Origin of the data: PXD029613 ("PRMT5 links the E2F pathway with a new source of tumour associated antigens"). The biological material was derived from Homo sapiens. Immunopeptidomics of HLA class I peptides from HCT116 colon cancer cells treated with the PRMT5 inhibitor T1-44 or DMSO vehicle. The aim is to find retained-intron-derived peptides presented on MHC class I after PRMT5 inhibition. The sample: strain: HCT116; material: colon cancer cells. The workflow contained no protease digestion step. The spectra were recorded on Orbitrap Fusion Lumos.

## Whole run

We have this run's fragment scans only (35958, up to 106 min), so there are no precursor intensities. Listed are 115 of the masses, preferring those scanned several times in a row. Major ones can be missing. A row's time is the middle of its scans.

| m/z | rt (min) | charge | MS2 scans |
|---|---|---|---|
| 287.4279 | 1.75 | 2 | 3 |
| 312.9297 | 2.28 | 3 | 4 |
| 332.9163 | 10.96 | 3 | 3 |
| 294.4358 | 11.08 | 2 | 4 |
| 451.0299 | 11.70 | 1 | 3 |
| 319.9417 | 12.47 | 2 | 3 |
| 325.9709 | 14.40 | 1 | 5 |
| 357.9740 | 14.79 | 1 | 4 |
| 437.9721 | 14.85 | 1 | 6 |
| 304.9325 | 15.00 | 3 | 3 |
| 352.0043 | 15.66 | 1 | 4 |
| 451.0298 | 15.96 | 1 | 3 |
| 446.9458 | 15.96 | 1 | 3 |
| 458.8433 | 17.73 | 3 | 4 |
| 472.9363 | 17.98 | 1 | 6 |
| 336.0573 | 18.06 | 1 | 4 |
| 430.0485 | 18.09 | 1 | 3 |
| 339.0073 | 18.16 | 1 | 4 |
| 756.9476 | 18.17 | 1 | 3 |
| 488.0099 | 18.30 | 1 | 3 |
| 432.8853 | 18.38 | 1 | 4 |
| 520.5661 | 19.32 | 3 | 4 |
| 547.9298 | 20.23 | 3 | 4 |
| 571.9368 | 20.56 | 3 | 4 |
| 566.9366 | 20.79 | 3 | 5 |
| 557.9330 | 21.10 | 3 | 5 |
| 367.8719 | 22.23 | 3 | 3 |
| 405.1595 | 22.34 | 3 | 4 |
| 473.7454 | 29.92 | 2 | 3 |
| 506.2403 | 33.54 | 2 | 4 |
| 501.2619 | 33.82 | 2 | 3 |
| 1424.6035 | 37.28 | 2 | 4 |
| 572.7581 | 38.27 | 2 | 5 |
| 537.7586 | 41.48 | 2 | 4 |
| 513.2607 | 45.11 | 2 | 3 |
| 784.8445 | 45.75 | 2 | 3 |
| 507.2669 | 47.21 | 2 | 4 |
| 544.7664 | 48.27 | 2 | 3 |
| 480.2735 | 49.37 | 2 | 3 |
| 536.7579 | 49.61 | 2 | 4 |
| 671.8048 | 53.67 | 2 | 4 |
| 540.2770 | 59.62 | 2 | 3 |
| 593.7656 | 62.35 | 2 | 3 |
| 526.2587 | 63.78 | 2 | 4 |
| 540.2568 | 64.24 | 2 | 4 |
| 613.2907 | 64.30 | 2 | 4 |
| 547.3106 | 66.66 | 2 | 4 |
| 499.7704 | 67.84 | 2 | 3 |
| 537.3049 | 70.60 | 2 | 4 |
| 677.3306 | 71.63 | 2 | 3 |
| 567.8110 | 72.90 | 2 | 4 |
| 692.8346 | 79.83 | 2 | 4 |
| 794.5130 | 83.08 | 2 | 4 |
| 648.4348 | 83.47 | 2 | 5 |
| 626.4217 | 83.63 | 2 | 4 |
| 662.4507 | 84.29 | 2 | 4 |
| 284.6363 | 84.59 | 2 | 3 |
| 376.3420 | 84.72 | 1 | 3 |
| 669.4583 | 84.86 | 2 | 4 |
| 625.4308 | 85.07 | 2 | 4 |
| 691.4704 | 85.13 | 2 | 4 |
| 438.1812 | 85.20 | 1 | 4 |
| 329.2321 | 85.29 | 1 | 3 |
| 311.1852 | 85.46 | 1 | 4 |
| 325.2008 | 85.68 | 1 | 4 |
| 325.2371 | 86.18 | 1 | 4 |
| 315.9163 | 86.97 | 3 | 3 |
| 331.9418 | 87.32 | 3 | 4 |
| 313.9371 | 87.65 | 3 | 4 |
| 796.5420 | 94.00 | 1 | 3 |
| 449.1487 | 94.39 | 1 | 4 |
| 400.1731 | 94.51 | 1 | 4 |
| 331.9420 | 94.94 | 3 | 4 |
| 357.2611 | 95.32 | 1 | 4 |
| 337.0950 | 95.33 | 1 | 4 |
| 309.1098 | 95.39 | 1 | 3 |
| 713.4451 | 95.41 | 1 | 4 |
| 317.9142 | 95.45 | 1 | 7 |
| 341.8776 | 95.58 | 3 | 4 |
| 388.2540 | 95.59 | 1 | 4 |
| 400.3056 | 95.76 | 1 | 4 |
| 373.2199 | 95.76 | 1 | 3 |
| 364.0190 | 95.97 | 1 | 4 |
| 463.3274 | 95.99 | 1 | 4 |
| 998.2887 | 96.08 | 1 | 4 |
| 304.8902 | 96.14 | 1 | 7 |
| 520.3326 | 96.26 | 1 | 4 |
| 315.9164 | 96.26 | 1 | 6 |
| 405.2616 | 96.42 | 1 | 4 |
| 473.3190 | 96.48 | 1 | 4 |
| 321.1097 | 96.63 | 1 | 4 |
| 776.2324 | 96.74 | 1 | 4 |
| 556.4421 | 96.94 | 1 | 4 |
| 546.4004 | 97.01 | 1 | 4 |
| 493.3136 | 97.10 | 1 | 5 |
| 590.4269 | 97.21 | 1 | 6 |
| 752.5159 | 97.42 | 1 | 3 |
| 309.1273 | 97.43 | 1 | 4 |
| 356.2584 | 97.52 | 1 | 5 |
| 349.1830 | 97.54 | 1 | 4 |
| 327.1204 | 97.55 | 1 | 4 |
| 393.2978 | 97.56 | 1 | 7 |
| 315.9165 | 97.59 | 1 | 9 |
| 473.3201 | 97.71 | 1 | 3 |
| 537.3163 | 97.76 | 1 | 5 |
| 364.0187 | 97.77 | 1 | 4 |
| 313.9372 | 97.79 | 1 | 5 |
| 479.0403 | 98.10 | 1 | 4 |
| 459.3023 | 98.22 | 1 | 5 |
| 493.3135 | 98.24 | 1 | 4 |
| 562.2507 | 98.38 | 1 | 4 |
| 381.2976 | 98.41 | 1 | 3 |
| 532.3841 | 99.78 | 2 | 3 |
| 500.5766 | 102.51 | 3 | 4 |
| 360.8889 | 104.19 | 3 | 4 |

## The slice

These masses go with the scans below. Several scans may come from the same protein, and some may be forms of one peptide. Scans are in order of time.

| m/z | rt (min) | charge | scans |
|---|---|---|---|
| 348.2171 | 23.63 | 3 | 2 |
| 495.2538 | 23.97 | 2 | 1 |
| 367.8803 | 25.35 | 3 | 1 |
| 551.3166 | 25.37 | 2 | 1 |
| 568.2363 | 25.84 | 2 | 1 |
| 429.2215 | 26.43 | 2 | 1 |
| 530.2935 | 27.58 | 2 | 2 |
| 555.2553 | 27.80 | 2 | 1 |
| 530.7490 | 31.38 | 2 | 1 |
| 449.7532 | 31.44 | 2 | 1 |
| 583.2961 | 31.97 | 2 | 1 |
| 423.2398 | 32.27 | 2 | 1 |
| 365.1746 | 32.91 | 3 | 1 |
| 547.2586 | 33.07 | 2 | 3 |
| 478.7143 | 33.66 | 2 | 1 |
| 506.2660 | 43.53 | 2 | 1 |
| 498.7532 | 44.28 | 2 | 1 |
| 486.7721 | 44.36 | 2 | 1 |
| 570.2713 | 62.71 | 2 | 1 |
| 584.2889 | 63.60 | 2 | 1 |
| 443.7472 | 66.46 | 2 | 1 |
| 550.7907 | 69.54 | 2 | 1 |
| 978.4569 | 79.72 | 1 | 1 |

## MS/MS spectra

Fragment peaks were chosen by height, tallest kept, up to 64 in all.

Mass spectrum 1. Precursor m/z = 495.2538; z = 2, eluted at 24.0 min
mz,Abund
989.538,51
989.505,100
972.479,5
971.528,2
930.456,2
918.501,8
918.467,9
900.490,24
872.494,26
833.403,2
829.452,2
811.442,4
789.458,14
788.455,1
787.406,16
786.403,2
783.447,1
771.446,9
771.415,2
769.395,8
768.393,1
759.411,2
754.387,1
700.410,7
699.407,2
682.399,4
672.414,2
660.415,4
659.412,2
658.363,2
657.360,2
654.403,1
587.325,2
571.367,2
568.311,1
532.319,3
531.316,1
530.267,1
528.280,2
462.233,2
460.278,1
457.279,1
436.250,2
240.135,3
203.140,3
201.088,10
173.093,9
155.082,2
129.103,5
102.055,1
Identified fragments: 102.055 is imm(E), 201.088 is y_2-H2O, 462.233 is y_4, 528.280 is b_4, 754.387 is b_6-NH3, 771.415 is b_6, 833.403 is y_7, 989.505 is parent
Leading candidate: RELESREA (0.65)
Protein: MICOS complex subunit MIC25 (CHCHD6, Q9BRQ6), if the peptide is right
Probable second peptide in the scan: AEEKAKEIA, charge 2, m/z 494.77; its peaks: 203.140 is y_2, 460.278 is y_4, 531.316 is y_5, 657.360 is b_6, 659.412 is y_6, 786.403 is b_7, 788.455 is y_7

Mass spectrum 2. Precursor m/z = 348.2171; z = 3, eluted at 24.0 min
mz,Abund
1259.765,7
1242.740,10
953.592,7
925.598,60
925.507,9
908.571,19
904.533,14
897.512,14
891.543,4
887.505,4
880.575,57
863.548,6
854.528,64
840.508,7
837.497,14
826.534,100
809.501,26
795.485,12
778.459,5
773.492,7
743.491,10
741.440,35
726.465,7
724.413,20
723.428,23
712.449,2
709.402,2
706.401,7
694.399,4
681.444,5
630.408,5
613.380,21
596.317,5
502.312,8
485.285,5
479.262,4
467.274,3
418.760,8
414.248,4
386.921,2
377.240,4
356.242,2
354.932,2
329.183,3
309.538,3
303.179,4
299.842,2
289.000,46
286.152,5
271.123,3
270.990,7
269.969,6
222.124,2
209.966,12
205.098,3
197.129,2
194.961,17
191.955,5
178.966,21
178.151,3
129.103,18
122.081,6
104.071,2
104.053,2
Identified fragments: 286.152 is b_2, 329.183 is internal EKA, 414.248 is b_3, 418.760 is b_7-H2O(2+), 467.274 is b_4-H2O, 485.285 is b_4, 613.380 is b_5, 723.428 is b_6-H2O, 724.413 is b_6-NH3, 741.440 is b_6, 826.534 is a_7, 837.497 is b_7-NH3, 854.528 is b_7, 925.598 is a_8, 953.592 is b_8
Leading candidate: REKAKQLVA (0.99)
Protein: Epsin-1 (EPN1, Q9Y6I3)

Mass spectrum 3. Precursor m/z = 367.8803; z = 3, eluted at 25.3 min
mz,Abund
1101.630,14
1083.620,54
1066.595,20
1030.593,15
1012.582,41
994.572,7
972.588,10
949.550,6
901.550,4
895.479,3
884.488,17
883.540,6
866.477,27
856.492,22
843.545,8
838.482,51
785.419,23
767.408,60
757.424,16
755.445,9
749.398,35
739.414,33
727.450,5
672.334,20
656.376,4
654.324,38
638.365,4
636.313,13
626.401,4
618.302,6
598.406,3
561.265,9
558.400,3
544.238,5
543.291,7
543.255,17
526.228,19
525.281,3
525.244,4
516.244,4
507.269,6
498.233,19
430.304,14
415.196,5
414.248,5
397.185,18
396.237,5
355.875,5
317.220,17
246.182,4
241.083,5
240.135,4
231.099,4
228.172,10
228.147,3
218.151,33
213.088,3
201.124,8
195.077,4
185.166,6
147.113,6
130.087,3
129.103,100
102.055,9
Identified fragments: 102.055 is a_1, 201.124 is y_2-NH3, 218.151 is y_2, 228.172 is internal VK, 231.099 is a_2, 241.083 is b_2-H2O, 317.220 is y_3, 396.237 is internal REK-H2O, 397.185 is b_3-H2O, 414.248 is internal REK, 415.196 is b_3, 430.304 is y_4, 516.244 is a_4, 526.228 is b_4-H2O, 543.291 is internal EREK, 544.238 is b_4, 558.400 is y_5, 654.324 is b_5-H2O, 672.334 is b_5, 757.424 is a_6, 767.408 is b_6-H2O, 785.419 is b_6, 843.545 is y_7, 856.492 is a_7, 866.477 is b_7-H2O, 884.488 is b_7, 972.588 is y_8, 994.572 is b_8-H2O, 1012.582 is b_8, 1101.630 is parent
Leading candidate: EEREKLVKA (0.99)
Protein: T-complex protein 1 subunit zeta (CCT6A, P40227)

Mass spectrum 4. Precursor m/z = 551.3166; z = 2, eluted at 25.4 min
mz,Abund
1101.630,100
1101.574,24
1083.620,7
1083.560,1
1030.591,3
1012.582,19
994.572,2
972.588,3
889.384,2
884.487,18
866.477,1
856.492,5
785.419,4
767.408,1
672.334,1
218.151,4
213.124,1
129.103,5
The same neutral mass as scan 3, at another charge and at about the same time. Shared peaks include scan 3's b_5, b_6, b_7, b_8, y_2 and y_8.
Identified fragments: 218.151 is y_2, 672.334 is b_5, 767.408 is b_6-H2O, 785.419 is b_6, 856.492 is a_7, 866.477 is b_7-H2O, 884.487 is b_7, 972.588 is y_8, 994.572 is b_8-H2O, 1012.582 is b_8, 1101.630 is parent
Leading candidate: EEREKLVKA (0.99)
Protein: T-complex protein 1 subunit zeta (CCT6A, P40227)

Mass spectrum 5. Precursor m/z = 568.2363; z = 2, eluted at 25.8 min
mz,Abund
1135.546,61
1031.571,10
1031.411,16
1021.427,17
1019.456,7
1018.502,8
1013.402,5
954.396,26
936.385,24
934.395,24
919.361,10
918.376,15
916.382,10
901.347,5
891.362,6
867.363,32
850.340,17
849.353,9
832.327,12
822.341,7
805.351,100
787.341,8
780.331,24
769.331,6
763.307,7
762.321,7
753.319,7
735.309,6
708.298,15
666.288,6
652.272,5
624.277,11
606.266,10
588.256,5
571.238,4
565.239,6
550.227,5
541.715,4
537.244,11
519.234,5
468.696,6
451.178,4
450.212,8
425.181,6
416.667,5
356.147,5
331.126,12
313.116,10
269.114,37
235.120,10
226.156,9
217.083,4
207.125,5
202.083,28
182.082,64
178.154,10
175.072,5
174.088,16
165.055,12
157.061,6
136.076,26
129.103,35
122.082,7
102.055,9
Identified fragments: 102.055 is imm(E), 136.076 is imm(Y), 157.061 is internal SS-H2O, 174.088 is a_2, 175.072 is internal SS, 182.082 is y_1, 202.083 is b_2, 207.125 is internal PH-CO, 217.083 is internal SE, 235.120 is internal PH, 269.114 is y_2, 313.116 is b_3-H2O, 331.126 is b_3, 356.147 is y_3, 425.181 is b_8-H2O(2+), 450.212 is internal PHSQ, 468.696 is b_9-H2O(2+), 537.244 is a_5, 565.239 is b_5, 571.238 is y_5, 624.277 is a_6, 652.272 is b_6, 708.298 is y_6, 762.321 is b_7-H2O, 763.307 is b_7-NH3, 780.331 is b_7, 787.341 is y_7-H2O, 805.351 is y_7, 849.353 is b_8-H2O, 850.340 is b_8-NH3, 867.363 is b_8, 916.382 is y_8-H2O, 934.395 is y_8, 936.385 is b_9-H2O, 954.396 is b_9, 1021.427 is y_9
Leading candidate: NSEPHSQSSY (0.99)
Protein: Microtubule-associated tumor suppressor 1 (MTUS1, Q9ULD2)

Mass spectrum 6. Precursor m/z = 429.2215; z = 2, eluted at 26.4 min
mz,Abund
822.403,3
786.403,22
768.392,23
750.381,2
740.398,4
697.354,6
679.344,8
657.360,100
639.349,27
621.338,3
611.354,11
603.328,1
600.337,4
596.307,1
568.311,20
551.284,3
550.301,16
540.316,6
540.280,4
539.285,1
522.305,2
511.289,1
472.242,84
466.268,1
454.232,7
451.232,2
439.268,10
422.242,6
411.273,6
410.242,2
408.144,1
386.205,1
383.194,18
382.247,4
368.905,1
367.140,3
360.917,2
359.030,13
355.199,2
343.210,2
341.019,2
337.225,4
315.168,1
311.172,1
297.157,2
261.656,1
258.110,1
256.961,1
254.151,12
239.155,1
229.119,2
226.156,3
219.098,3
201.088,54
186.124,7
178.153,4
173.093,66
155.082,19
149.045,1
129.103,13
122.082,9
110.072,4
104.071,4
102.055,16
Identified fragments: 102.055 is imm(E), 155.082 is internal PG, 173.093 is a_2, 186.124 is internal GK, 201.088 is b_2, 219.098 is y_2, 226.156 is internal KP, 229.119 is internal VE, 254.151 is internal PGV, 258.110 is b_3, 297.157 is internal EGK-H2O, 311.172 is b_7-H2O(2+), 315.168 is internal EGK, 382.247 is internal KPGV, 383.194 is internal PGVE, 386.205 is b_4, 454.232 is y_5-H2O, 472.242 is y_5, 540.280 is b_6, 600.337 is y_6, 611.354 is a_7, 621.338 is b_7-H2O, 639.349 is b_7, 657.360 is y_7, 740.398 is a_8, 750.381 is b_8-H2O, 768.392 is b_8, 786.403 is y_8
Leading candidate: AEGKPGVEA (0.99)
Protein: Next to BRCA1 gene 1 protein (NBR1, Q14596)

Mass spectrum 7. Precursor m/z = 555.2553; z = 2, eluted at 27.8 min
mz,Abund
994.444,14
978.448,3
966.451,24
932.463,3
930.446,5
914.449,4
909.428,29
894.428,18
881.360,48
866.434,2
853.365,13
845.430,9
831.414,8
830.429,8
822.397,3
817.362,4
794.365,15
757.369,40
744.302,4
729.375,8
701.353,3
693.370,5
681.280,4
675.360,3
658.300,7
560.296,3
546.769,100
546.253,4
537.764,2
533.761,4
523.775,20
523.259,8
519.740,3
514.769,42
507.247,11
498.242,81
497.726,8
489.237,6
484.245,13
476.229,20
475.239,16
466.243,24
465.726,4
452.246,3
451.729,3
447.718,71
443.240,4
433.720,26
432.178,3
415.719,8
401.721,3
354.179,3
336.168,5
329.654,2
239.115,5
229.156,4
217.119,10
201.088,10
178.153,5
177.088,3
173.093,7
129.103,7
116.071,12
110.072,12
Identified fragments: 110.072 is imm(H), 116.071 is y_1, 173.093 is a_2, 201.088 is b_2, 229.156 is y_2, 432.178 is b_8-H2O(2+), 497.726 is b_9(2+), 519.740 is y_9(2+), 523.259 is parent-CH4SO(2+), 546.253 is parent-H2O(2+), 675.360 is y_6, 744.302 is b_7, 817.362 is b_8-CH4SO, 822.397 is y_7, 845.430 is y_8-CH4SO, 853.365 is a_8, 881.360 is b_8, 909.428 is y_8, 930.446 is b_9-CH4SO, 966.451 is a_9, 994.444 is b_9
Leading candidate: AESM(ox)ATHHLP (0.99)
Protein: MAP3K12-binding inhibitory protein 1 (MBIP, Q9NS73)

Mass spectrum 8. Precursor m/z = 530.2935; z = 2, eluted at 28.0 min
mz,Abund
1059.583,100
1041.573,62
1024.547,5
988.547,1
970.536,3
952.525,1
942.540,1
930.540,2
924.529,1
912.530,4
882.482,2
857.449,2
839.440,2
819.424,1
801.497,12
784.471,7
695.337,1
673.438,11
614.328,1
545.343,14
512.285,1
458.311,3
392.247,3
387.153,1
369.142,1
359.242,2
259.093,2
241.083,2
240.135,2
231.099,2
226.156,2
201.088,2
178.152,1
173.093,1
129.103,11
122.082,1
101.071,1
Identified fragments: 101.071 is imm(Q), 231.099 is a_2, 241.083 is b_2-H2O, 259.093 is b_2, 359.242 is y_3, 369.142 is b_3-H2O, 387.153 is b_3, 392.247 is y_7-H2O(2+), 458.311 is y_4, 545.343 is y_5, 673.438 is y_6, 784.471 is y_7-NH3, 801.497 is y_7, 839.440 is b_7-H2O, 857.449 is b_7, 912.530 is y_8-H2O, 930.540 is y_8, 942.540 is a_8, 952.525 is b_8-H2O, 970.536 is b_8, 1059.583 is parent
Leading candidate: EEQKSVRLA (0.99)
Protein: MICOS complex subunit MIC25 (CHCHD6, Q9BRQ6)

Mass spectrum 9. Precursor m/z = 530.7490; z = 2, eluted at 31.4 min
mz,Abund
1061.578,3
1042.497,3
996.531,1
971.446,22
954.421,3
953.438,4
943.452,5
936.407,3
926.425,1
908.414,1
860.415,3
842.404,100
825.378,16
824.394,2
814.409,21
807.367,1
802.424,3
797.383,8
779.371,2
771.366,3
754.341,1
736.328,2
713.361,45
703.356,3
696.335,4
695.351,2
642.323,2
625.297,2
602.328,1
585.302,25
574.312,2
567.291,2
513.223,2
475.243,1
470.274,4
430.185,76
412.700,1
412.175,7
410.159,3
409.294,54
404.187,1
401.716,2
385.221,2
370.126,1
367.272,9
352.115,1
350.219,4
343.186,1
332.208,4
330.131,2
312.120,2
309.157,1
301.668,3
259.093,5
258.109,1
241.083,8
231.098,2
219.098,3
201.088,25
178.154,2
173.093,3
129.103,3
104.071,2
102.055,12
Identified fragments: 102.055 is imm(E), 173.093 is a_2, 201.088 is b_2, 219.098 is y_2, 231.098 is internal EE-CO, 241.083 is internal EE-H2O, 258.109 is internal QE, 259.093 is internal EE, 330.131 is y_3-H2O, 385.221 is internal RLD, 412.700 is b_7-H2O(2+), 470.274 is b_4, 567.291 is b_5-H2O, 585.302 is b_5, 695.351 is b_6-H2O, 696.335 is b_6-NH3, 713.361 is b_6, 814.409 is a_7, 824.394 is b_7-H2O, 825.378 is b_7-NH3, 842.404 is b_7, 860.415 is y_7, 943.452 is a_8, 953.438 is b_8-H2O, 954.421 is b_8-NH3, 971.446 is b_8
Leading candidate: AERLDQEEA (0.99)
Protein: Beclin-1 (BECN1, Q14457)

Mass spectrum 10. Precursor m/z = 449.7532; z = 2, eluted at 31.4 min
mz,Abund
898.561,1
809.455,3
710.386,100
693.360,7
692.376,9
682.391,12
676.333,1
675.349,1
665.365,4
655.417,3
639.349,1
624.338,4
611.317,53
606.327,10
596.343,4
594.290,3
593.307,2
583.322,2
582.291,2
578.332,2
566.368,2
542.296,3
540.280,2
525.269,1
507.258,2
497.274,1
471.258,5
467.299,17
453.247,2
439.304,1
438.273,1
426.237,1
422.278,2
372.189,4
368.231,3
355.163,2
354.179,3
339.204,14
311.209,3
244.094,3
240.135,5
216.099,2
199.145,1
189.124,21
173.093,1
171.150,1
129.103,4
Identified fragments: 171.150 is internal VV-CO, 189.124 is y_2, 199.145 is internal VV, 216.099 is a_2, 240.135 is internal PAA, 244.094 is b_2, 339.204 is internal PAAV, 354.179 is b_3-H2O, 355.163 is b_3-NH3, 368.231 is internal KPAA, 372.189 is b_3, 426.237 is internal EKPA, 438.273 is internal PAAVV, 540.280 is b_5, 583.322 is a_6, 593.307 is b_6-H2O, 594.290 is b_6-NH3, 611.317 is b_6, 655.417 is y_7, 682.391 is a_7, 692.376 is b_7-H2O, 693.360 is b_7-NH3, 710.386 is b_7, 809.455 is b_8
Leading candidate: NEKPAAVVA (0.99)
Protein: Calcyclin-binding protein (CACYBP, Q9HB71)

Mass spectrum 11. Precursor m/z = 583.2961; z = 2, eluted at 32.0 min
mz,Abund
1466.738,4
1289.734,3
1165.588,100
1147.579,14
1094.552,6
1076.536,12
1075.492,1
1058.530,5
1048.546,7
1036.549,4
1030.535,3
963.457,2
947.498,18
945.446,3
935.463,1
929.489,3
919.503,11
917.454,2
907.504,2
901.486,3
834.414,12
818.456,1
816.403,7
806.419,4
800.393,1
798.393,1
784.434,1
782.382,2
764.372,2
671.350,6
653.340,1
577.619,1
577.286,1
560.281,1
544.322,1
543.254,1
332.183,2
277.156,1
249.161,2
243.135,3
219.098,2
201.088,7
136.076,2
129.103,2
Identified fragments: 136.076 is imm(Y), 201.088 is y_2-H2O, 219.098 is y_2, 332.183 is y_3, 543.254 is b_4, 653.340 is b_5-H2O, 671.350 is b_5, 806.419 is a_6, 816.403 is b_6-H2O, 834.414 is b_6, 907.504 is y_7, 919.503 is a_7, 929.489 is b_7-H2O, 947.498 is b_7, 1036.549 is y_8, 1048.546 is a_8, 1058.530 is b_8-H2O, 1076.536 is b_8, 1165.588 is parent
Leading candidate: EERQKYLEA (0.99)
Protein: Obg-like ATPase 1 (OLA1, Q9NTK5)

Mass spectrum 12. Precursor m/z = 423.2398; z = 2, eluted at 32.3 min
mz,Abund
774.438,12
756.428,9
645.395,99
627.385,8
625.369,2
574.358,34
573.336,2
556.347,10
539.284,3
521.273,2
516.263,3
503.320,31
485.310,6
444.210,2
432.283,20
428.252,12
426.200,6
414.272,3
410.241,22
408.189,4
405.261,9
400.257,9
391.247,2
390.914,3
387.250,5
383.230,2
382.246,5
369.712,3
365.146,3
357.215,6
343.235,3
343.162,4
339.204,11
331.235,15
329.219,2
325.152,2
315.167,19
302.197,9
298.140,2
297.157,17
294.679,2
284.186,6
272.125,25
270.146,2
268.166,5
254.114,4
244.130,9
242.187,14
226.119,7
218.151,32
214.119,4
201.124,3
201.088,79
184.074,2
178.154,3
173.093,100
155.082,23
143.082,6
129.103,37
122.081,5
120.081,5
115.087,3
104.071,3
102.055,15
Identified fragments: 102.055 is imm(E), 115.087 is internal AA-CO, 143.082 is internal AA, 173.093 is a_2, 201.088 is b_2, 201.124 is y_2-NH3, 214.119 is internal AAA, 218.151 is y_2, 242.187 is internal LK, 244.130 is a_3, 254.114 is b_3-H2O, 272.125 is b_3, 315.167 is a_4, 325.152 is b_4-H2O, 331.235 is y_3, 343.162 is b_4, 343.235 is internal TLK, 357.215 is internal AATL, 369.712 is b_8-H2O(2+), 414.272 is y_4-H2O, 432.283 is y_4, 485.310 is y_5-H2O, 503.320 is y_5, 556.347 is y_6-H2O, 574.358 is y_6, 627.385 is y_7-H2O, 645.395 is y_7, 756.428 is b_8, 774.438 is y_8
Leading candidate: AEAAATLKA (0.99)
Protein: SAYSvFN domain-containing protein 1 (SAYSD1, Q9NPB0)

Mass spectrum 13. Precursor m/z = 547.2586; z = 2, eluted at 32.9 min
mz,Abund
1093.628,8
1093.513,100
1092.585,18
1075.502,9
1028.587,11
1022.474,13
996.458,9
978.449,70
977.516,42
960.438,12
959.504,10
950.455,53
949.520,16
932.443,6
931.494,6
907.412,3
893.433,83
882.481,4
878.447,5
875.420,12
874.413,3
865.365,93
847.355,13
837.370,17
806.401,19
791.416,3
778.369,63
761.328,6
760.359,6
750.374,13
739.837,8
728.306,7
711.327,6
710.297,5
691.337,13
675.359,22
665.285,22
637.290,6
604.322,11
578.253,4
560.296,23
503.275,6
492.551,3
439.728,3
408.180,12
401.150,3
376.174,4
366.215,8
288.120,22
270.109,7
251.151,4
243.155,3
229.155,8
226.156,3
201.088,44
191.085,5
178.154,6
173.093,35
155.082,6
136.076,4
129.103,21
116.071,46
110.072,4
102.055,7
Against scan 7, this peptide measures about 15.99 Da lighter. Recurring here: that scan's b_2, y_1, y_2 and y_6. Moved by the same mass: that scan's b_7 to 728.306, b_8 to 865.365, b_9 to 978.449, y_7 to 806.401, y_8 to 893.433.
Identified fragments: 102.055 is imm(E), 110.072 is imm(H), 116.071 is y_1, 173.093 is a_2, 201.088 is b_2, 229.155 is y_2, 251.151 is internal HL, 270.109 is b_3-H2O, 288.120 is b_3, 366.215 is y_3, 376.174 is internal THH, 401.150 is b_4-H2O, 503.275 is y_4, 604.322 is y_5, 675.359 is y_6, 710.297 is b_7-H2O, 728.306 is b_7, 806.401 is y_7, 837.370 is a_8, 847.355 is b_8-H2O, 865.365 is b_8, 875.420 is y_8-H2O, 893.433 is y_8, 950.455 is a_9, 960.438 is b_9-H2O, 978.449 is b_9, 1022.474 is y_9, 1093.513 is parent
Leading candidate: AESMATHHLP (0.99)
Protein: MAP3K12-binding inhibitory protein 1 (MBIP, Q9NS73)

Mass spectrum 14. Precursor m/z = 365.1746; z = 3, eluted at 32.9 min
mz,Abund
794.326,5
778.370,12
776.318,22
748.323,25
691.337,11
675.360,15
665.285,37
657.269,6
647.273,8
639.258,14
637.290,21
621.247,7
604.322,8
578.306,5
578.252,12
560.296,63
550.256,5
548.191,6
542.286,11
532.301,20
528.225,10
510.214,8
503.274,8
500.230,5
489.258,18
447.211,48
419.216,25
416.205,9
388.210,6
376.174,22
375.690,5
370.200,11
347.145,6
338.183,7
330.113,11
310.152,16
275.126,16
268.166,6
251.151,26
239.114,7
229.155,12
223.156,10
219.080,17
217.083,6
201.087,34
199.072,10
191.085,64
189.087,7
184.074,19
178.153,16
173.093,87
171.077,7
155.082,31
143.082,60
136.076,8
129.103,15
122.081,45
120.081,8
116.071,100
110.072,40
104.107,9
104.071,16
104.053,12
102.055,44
Same neutral mass as scan 13, in a different charge state and at about the same time. The peaks in common include scan 13's b_2, y_1, y_2, y_4, y_5 and y_6.
Identified fragments: 102.055 is imm(E), 104.053 is imm(M), 110.072 is imm(H), 116.071 is y_1, 173.093 is a_2, 201.087 is b_2, 229.155 is y_2, 310.152 is internal ATH, 338.183 is y_6(2+), 376.174 is internal THH, 388.210 is internal HHL, 447.211 is internal ATHH, 489.258 is internal THHL, 503.274 is y_4, 604.322 is y_5, 675.360 is y_6
Leading candidate: AESMATHHLP (0.99)
Protein: MAP3K12-binding inhibitory protein 1 (MBIP, Q9NS73)

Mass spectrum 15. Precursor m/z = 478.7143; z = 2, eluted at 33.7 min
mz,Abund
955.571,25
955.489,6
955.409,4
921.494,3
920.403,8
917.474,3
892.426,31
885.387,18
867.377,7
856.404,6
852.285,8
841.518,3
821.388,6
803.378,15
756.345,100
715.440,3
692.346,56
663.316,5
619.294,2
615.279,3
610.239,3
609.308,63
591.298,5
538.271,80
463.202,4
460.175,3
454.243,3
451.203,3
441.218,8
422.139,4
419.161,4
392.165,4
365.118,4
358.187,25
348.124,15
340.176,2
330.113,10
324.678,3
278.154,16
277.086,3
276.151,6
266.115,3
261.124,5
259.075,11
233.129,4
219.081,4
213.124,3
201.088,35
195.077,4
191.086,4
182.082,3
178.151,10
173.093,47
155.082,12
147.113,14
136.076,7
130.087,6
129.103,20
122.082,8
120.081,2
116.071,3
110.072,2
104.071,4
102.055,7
Identified fragments: 102.055 is imm(E), 129.103 is y_1-H2O, 130.087 is y_1-NH3, 136.076 is imm(Y), 147.113 is y_1, 173.093 is a_2, 191.086 is internal M(ox)A-CO, 201.088 is b_2, 219.081 is internal M(ox)A, 259.075 is internal EM(ox)-H2O, 261.124 is y_2-NH3, 277.086 is internal EM(ox), 278.154 is y_2, 330.113 is b_3-H2O, 348.124 is b_3, 392.165 is internal PYM, 419.161 is b_4, 441.218 is y_3, 463.202 is internal APYM, 538.271 is y_4, 609.308 is y_5, 615.279 is b_6-CH4SO, 692.346 is y_6-CH4SO, 756.345 is y_6, 821.388 is y_7-CH4SO, 867.377 is y_7-H2O, 885.387 is y_7
Leading candidate: AEM(ox)APYMK (0.99)
Protein: Integrator complex subunit 1 (INTS1, Q8N201)

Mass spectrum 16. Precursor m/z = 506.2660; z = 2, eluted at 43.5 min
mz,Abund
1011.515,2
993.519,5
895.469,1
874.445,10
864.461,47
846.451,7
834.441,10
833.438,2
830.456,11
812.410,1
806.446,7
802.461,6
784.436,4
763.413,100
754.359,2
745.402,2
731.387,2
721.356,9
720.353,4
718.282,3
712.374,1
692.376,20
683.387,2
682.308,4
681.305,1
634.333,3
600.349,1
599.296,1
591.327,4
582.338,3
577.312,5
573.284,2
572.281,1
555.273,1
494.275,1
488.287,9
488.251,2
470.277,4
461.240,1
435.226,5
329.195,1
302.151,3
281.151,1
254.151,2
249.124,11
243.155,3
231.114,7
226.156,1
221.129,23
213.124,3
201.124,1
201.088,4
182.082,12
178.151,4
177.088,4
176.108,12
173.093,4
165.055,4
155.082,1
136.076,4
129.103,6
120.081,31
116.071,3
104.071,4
Identified fragments: 120.081 is imm(F), 136.076 is imm(Y), 155.082 is internal PG, 173.093 is internal TA, 182.082 is y_1, 221.129 is a_2, 231.114 is b_2-H2O, 249.124 is b_2, 254.151 is internal PGV, 281.151 is y_2, 302.151 is b_3-H2O, 329.195 is internal ATR, 435.226 is y_4, 577.312 is b_5, 591.327 is y_5, 692.376 is y_6, 731.387 is b_7, 745.402 is y_7-H2O, 763.413 is y_7, 802.461 is a_8, 830.456 is b_8, 846.451 is y_8-H2O, 864.461 is y_8
Leading candidate: FTATRPGVY (0.99)
Protein: Cytochrome c oxidase subunit 2 (MT-CO2, P00403)

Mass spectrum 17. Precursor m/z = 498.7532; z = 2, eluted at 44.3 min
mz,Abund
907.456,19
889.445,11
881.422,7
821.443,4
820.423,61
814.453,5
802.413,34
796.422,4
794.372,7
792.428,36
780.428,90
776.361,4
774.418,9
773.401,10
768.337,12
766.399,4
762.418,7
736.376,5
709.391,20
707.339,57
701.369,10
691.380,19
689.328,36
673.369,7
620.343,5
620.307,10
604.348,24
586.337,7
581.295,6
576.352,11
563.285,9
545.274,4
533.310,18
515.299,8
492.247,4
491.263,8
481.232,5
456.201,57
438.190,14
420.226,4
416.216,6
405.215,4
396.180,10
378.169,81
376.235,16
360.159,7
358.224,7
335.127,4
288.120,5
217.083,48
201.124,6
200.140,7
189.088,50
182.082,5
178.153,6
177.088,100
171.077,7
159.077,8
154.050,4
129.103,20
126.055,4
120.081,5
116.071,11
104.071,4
Identified fragments: 120.081 is imm(F), 159.077 is y_2-H2O, 177.088 is y_2, 189.088 is a_2, 200.140 is internal AK, 217.083 is b_2, 288.120 is b_3, 405.215 is internal FLGS, 416.216 is b_4, 545.274 is b_5-H2O, 563.285 is b_5, 581.295 is y_6, 691.380 is y_7-H2O, 709.391 is y_7, 762.418 is y_8-H2O, 780.428 is y_8, 792.428 is a_8, 802.413 is b_8-H2O, 820.423 is b_8
Leading candidate: SEAKFLGSGT (0.99)
Protein: Exostosin-like 3 (EXTL3, O43909)

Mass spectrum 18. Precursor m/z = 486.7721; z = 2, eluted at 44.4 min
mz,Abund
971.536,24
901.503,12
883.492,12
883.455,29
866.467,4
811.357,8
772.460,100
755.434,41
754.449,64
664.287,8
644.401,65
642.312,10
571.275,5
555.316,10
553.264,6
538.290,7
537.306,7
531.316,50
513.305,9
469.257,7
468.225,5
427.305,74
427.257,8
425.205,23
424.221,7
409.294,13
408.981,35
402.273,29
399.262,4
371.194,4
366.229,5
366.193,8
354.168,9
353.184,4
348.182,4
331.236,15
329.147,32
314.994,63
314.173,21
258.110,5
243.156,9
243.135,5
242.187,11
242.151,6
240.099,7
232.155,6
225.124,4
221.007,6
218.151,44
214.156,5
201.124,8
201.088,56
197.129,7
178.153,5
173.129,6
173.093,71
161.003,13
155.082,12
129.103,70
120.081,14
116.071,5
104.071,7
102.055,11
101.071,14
Identified fragments: 101.071 is imm(Q), 102.055 is imm(E), 173.093 is a_2, 201.088 is b_2, 201.124 is y_2-NH3, 214.156 is internal QL-CO, 218.151 is y_2, 225.124 is internal LE-H2O, 240.099 is internal EQ-H2O, 242.151 is internal QL, 242.187 is internal LK, 243.135 is internal LE, 258.110 is internal EQ, 314.173 is internal LEA, 329.147 is b_3, 331.236 is y_3, 353.184 is internal EQL-H2O, 371.194 is internal EQL, 402.273 is y_4, 424.221 is b_4-H2O, 425.205 is b_4-NH3, 427.257 is internal LEAL, 513.305 is y_5-H2O, 531.316 is y_5, 553.264 is b_5-H2O, 571.275 is b_5, 642.312 is b_6, 644.401 is y_6, 754.449 is y_7-H2O, 755.434 is y_7-NH3, 772.460 is y_7, 866.467 is b_8-NH3, 883.492 is b_8, 901.503 is y_8
Leading candidate: AEQLEALKA (0.99)
Protein: COP9 signalosome complex subunit 4 (COPS4, Q9BT78)

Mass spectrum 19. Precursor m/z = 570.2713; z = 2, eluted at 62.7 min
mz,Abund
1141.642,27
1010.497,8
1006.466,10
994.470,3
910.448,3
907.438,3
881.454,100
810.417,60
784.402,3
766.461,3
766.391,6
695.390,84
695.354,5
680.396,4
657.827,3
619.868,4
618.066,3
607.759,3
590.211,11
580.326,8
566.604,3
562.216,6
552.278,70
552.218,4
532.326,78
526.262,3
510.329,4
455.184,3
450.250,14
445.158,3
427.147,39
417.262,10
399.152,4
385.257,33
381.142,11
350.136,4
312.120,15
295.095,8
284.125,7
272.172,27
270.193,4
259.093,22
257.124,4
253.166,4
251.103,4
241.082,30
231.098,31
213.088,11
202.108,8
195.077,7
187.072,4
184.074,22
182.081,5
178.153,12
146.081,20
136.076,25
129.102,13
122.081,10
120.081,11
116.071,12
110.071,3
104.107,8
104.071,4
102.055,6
Identified fragments: 102.055 is a_1, 116.071 is y_1, 120.081 is imm(F), 136.076 is imm(Y), 187.072 is internal AD, 231.098 is a_2, 241.082 is b_2-H2O, 259.093 is b_2, 270.193 is internal LR, 272.172 is y_2, 312.120 is b_3-H2O, 350.136 is internal ADY, 385.257 is y_3, 417.262 is internal FLR, 427.147 is b_4-H2O, 445.158 is b_4, 532.326 is y_4, 580.326 is internal YFLR, 590.211 is b_5-H2O, 695.390 is y_5, 810.417 is y_6, 881.454 is y_7, 1006.466 is b_8-H2O, 1010.497 is y_8
Leading candidate: EEADYFLRP (0.99)
Protein: A disintegrin and metalloproteinase with thrombospondin motifs 16 (ADAMTS16, Q8TE57)

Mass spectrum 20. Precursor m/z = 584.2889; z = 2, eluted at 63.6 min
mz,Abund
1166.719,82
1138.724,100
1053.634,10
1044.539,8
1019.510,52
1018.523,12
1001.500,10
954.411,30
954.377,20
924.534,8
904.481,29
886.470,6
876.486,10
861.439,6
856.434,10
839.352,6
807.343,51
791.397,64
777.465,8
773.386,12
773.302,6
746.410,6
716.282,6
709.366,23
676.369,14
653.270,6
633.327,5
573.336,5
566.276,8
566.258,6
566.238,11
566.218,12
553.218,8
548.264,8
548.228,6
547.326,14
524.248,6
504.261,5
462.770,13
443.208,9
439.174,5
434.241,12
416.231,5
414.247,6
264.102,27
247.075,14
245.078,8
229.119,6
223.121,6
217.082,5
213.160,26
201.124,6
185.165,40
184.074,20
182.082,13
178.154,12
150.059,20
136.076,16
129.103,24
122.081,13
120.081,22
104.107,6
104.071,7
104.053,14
Identified fragments: 104.053 is imm(M), 120.081 is imm(F), 150.059 is y_1, 247.075 is y_2-NH3, 264.102 is y_2, 416.231 is b_4-H2O, 434.241 is b_4, 547.326 is b_5, 676.369 is b_6, 773.386 is b_7-H2O, 791.397 is b_7, 876.486 is a_8, 886.470 is b_8-H2O, 904.481 is b_8, 1001.500 is b_9-NH3, 1018.523 is b_9
Leading candidate: ASKFIEDLNM (0.98)
Protein: LIM domain-containing protein 1 (LIMD1, Q9UGP4)

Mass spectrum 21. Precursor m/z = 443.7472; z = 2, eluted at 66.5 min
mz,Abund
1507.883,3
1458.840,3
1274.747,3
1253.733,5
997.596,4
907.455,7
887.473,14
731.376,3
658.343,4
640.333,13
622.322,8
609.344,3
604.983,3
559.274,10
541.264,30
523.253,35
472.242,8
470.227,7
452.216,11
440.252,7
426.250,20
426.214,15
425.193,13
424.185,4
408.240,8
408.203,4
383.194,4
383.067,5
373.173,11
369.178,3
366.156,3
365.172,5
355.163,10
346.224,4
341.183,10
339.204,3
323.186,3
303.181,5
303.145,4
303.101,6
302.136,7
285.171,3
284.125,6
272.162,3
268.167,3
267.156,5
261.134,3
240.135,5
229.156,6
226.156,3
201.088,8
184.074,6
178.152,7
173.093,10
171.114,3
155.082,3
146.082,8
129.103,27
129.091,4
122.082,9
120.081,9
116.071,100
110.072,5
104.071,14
Identified fragments: 116.071 is y_1, 173.093 is a_2, 201.088 is b_2, 229.156 is y_2, 272.162 is internal TAV, 284.125 is b_3-H2O, 302.136 is b_3, 355.163 is b_4-H2O, 373.173 is b_4, 472.242 is b_5, 541.264 is b_6-H2O, 559.274 is b_6, 640.333 is b_7-H2O, 658.343 is b_7
Leading candidate: AETAVSVIP (0.99)
Protein: Disks large-associated protein 5 (DLGAP5, Q15398)

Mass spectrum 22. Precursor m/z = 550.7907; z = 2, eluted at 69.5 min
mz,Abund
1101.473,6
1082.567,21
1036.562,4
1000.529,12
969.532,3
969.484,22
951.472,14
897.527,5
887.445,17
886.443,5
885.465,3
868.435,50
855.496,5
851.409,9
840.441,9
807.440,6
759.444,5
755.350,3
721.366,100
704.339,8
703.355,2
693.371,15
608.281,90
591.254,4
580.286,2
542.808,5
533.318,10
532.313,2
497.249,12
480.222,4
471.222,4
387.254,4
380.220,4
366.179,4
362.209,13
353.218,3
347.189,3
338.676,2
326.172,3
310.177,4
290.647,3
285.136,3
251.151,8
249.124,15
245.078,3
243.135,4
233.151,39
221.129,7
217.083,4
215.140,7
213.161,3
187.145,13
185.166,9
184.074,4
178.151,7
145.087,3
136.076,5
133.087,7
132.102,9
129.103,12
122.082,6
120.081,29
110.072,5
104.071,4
Identified fragments: 110.072 is imm(H), 120.081 is imm(F), 132.102 is y_1, 215.140 is y_2-H2O, 221.129 is internal FT-CO, 233.151 is y_2, 249.124 is internal FT, 251.151 is b_2, 362.209 is y_3-H2O, 366.179 is b_3, 380.220 is y_3, 471.222 is internal LDNQ, 480.222 is b_4, 580.286 is a_5, 591.254 is b_5-NH3, 608.281 is b_5, 693.371 is a_6, 703.355 is b_6-H2O, 704.339 is b_6-NH3, 721.366 is b_6, 840.441 is a_7, 851.409 is b_7-NH3, 868.435 is b_7, 951.472 is b_8-H2O, 969.484 is b_8
Leading candidate: HLDNQIFTI (0.99)
Protein: Extracellular matrix organizing protein FRAS1 (FRAS1, Q86XX4)

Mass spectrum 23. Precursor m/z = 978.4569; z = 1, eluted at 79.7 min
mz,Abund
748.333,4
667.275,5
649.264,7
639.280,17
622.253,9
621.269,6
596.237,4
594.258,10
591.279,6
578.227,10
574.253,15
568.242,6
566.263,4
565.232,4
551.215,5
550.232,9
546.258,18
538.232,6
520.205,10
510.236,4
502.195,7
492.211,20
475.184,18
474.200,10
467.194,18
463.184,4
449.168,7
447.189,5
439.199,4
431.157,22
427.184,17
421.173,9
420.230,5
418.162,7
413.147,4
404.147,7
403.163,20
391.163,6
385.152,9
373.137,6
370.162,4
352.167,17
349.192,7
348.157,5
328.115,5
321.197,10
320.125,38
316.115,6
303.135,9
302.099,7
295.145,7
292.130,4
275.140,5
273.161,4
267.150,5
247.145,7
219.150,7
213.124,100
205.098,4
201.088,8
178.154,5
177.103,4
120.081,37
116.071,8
Identified fragments: 116.071 is y_1, 120.081 is imm(F), 201.088 is b_2, 213.124 is y_2, 302.099 is internal EDG, 316.115 is b_3, 320.125 is internal DGF, 352.167 is internal GFF, 373.137 is b_4, 449.168 is internal EDGF, 467.194 is internal DGFF, 492.211 is a_5, 502.195 is b_5-H2O, 520.205 is b_5, 639.280 is a_6, 649.264 is b_6-H2O, 667.275 is b_6, 748.333 is b_7-H2O
Leading candidate: AEDGFFVPP (0.99)
Protein: Coatomer subunit alpha (COPA, P53621)

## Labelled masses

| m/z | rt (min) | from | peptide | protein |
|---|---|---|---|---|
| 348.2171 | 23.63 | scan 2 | REKAKQLVA | EPN1 |
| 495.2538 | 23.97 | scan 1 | RELESREA (uncertain) | CHCHD6, if the peptide is right |
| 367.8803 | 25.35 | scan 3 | EEREKLVKA | CCT6A |
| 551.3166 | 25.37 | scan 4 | EEREKLVKA | CCT6A |
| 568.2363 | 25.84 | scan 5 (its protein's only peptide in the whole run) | NSEPHSQSSY | MTUS1 (rests on one peptide) |
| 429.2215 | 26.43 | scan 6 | AEGKPGVEA | NBR1 |
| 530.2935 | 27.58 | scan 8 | EEQKSVRLA | CHCHD6 |
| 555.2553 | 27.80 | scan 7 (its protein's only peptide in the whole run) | AESM(ox)ATHHLP | MBIP (rests on one peptide) |
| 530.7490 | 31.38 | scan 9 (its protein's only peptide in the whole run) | AERLDQEEA | BECN1 (rests on one peptide) |
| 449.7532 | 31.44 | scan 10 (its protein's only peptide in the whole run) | NEKPAAVVA | CACYBP (rests on one peptide) |
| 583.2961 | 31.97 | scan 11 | EERQKYLEA | OLA1 |
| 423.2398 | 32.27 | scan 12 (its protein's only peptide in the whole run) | AEAAATLKA | SAYSD1 (rests on one peptide) |
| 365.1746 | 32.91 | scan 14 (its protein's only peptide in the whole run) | AESMATHHLP | MBIP (rests on one peptide) |
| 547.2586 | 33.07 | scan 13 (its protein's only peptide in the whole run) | AESMATHHLP | MBIP (rests on one peptide) |
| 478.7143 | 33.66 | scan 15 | AEM(ox)APYMK | INTS1 |
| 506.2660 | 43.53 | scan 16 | FTATRPGVY | MT-CO2 |
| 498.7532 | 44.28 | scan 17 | SEAKFLGSGT | EXTL3 |
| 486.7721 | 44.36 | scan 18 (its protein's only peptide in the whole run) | AEQLEALKA | COPS4 (rests on one peptide) |
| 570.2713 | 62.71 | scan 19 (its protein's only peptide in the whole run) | EEADYFLRP | ADAMTS16 (rests on one peptide) |
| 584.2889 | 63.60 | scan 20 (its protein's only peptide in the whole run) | ASKFIEDLNM | LIMD1 (rests on one peptide) |
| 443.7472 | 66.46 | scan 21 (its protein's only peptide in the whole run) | AETAVSVIP | DLGAP5 (rests on one peptide) |
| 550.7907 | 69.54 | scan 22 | HLDNQIFTI | FRAS1 |
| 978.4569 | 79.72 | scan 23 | AEDGFFVPP | COPA |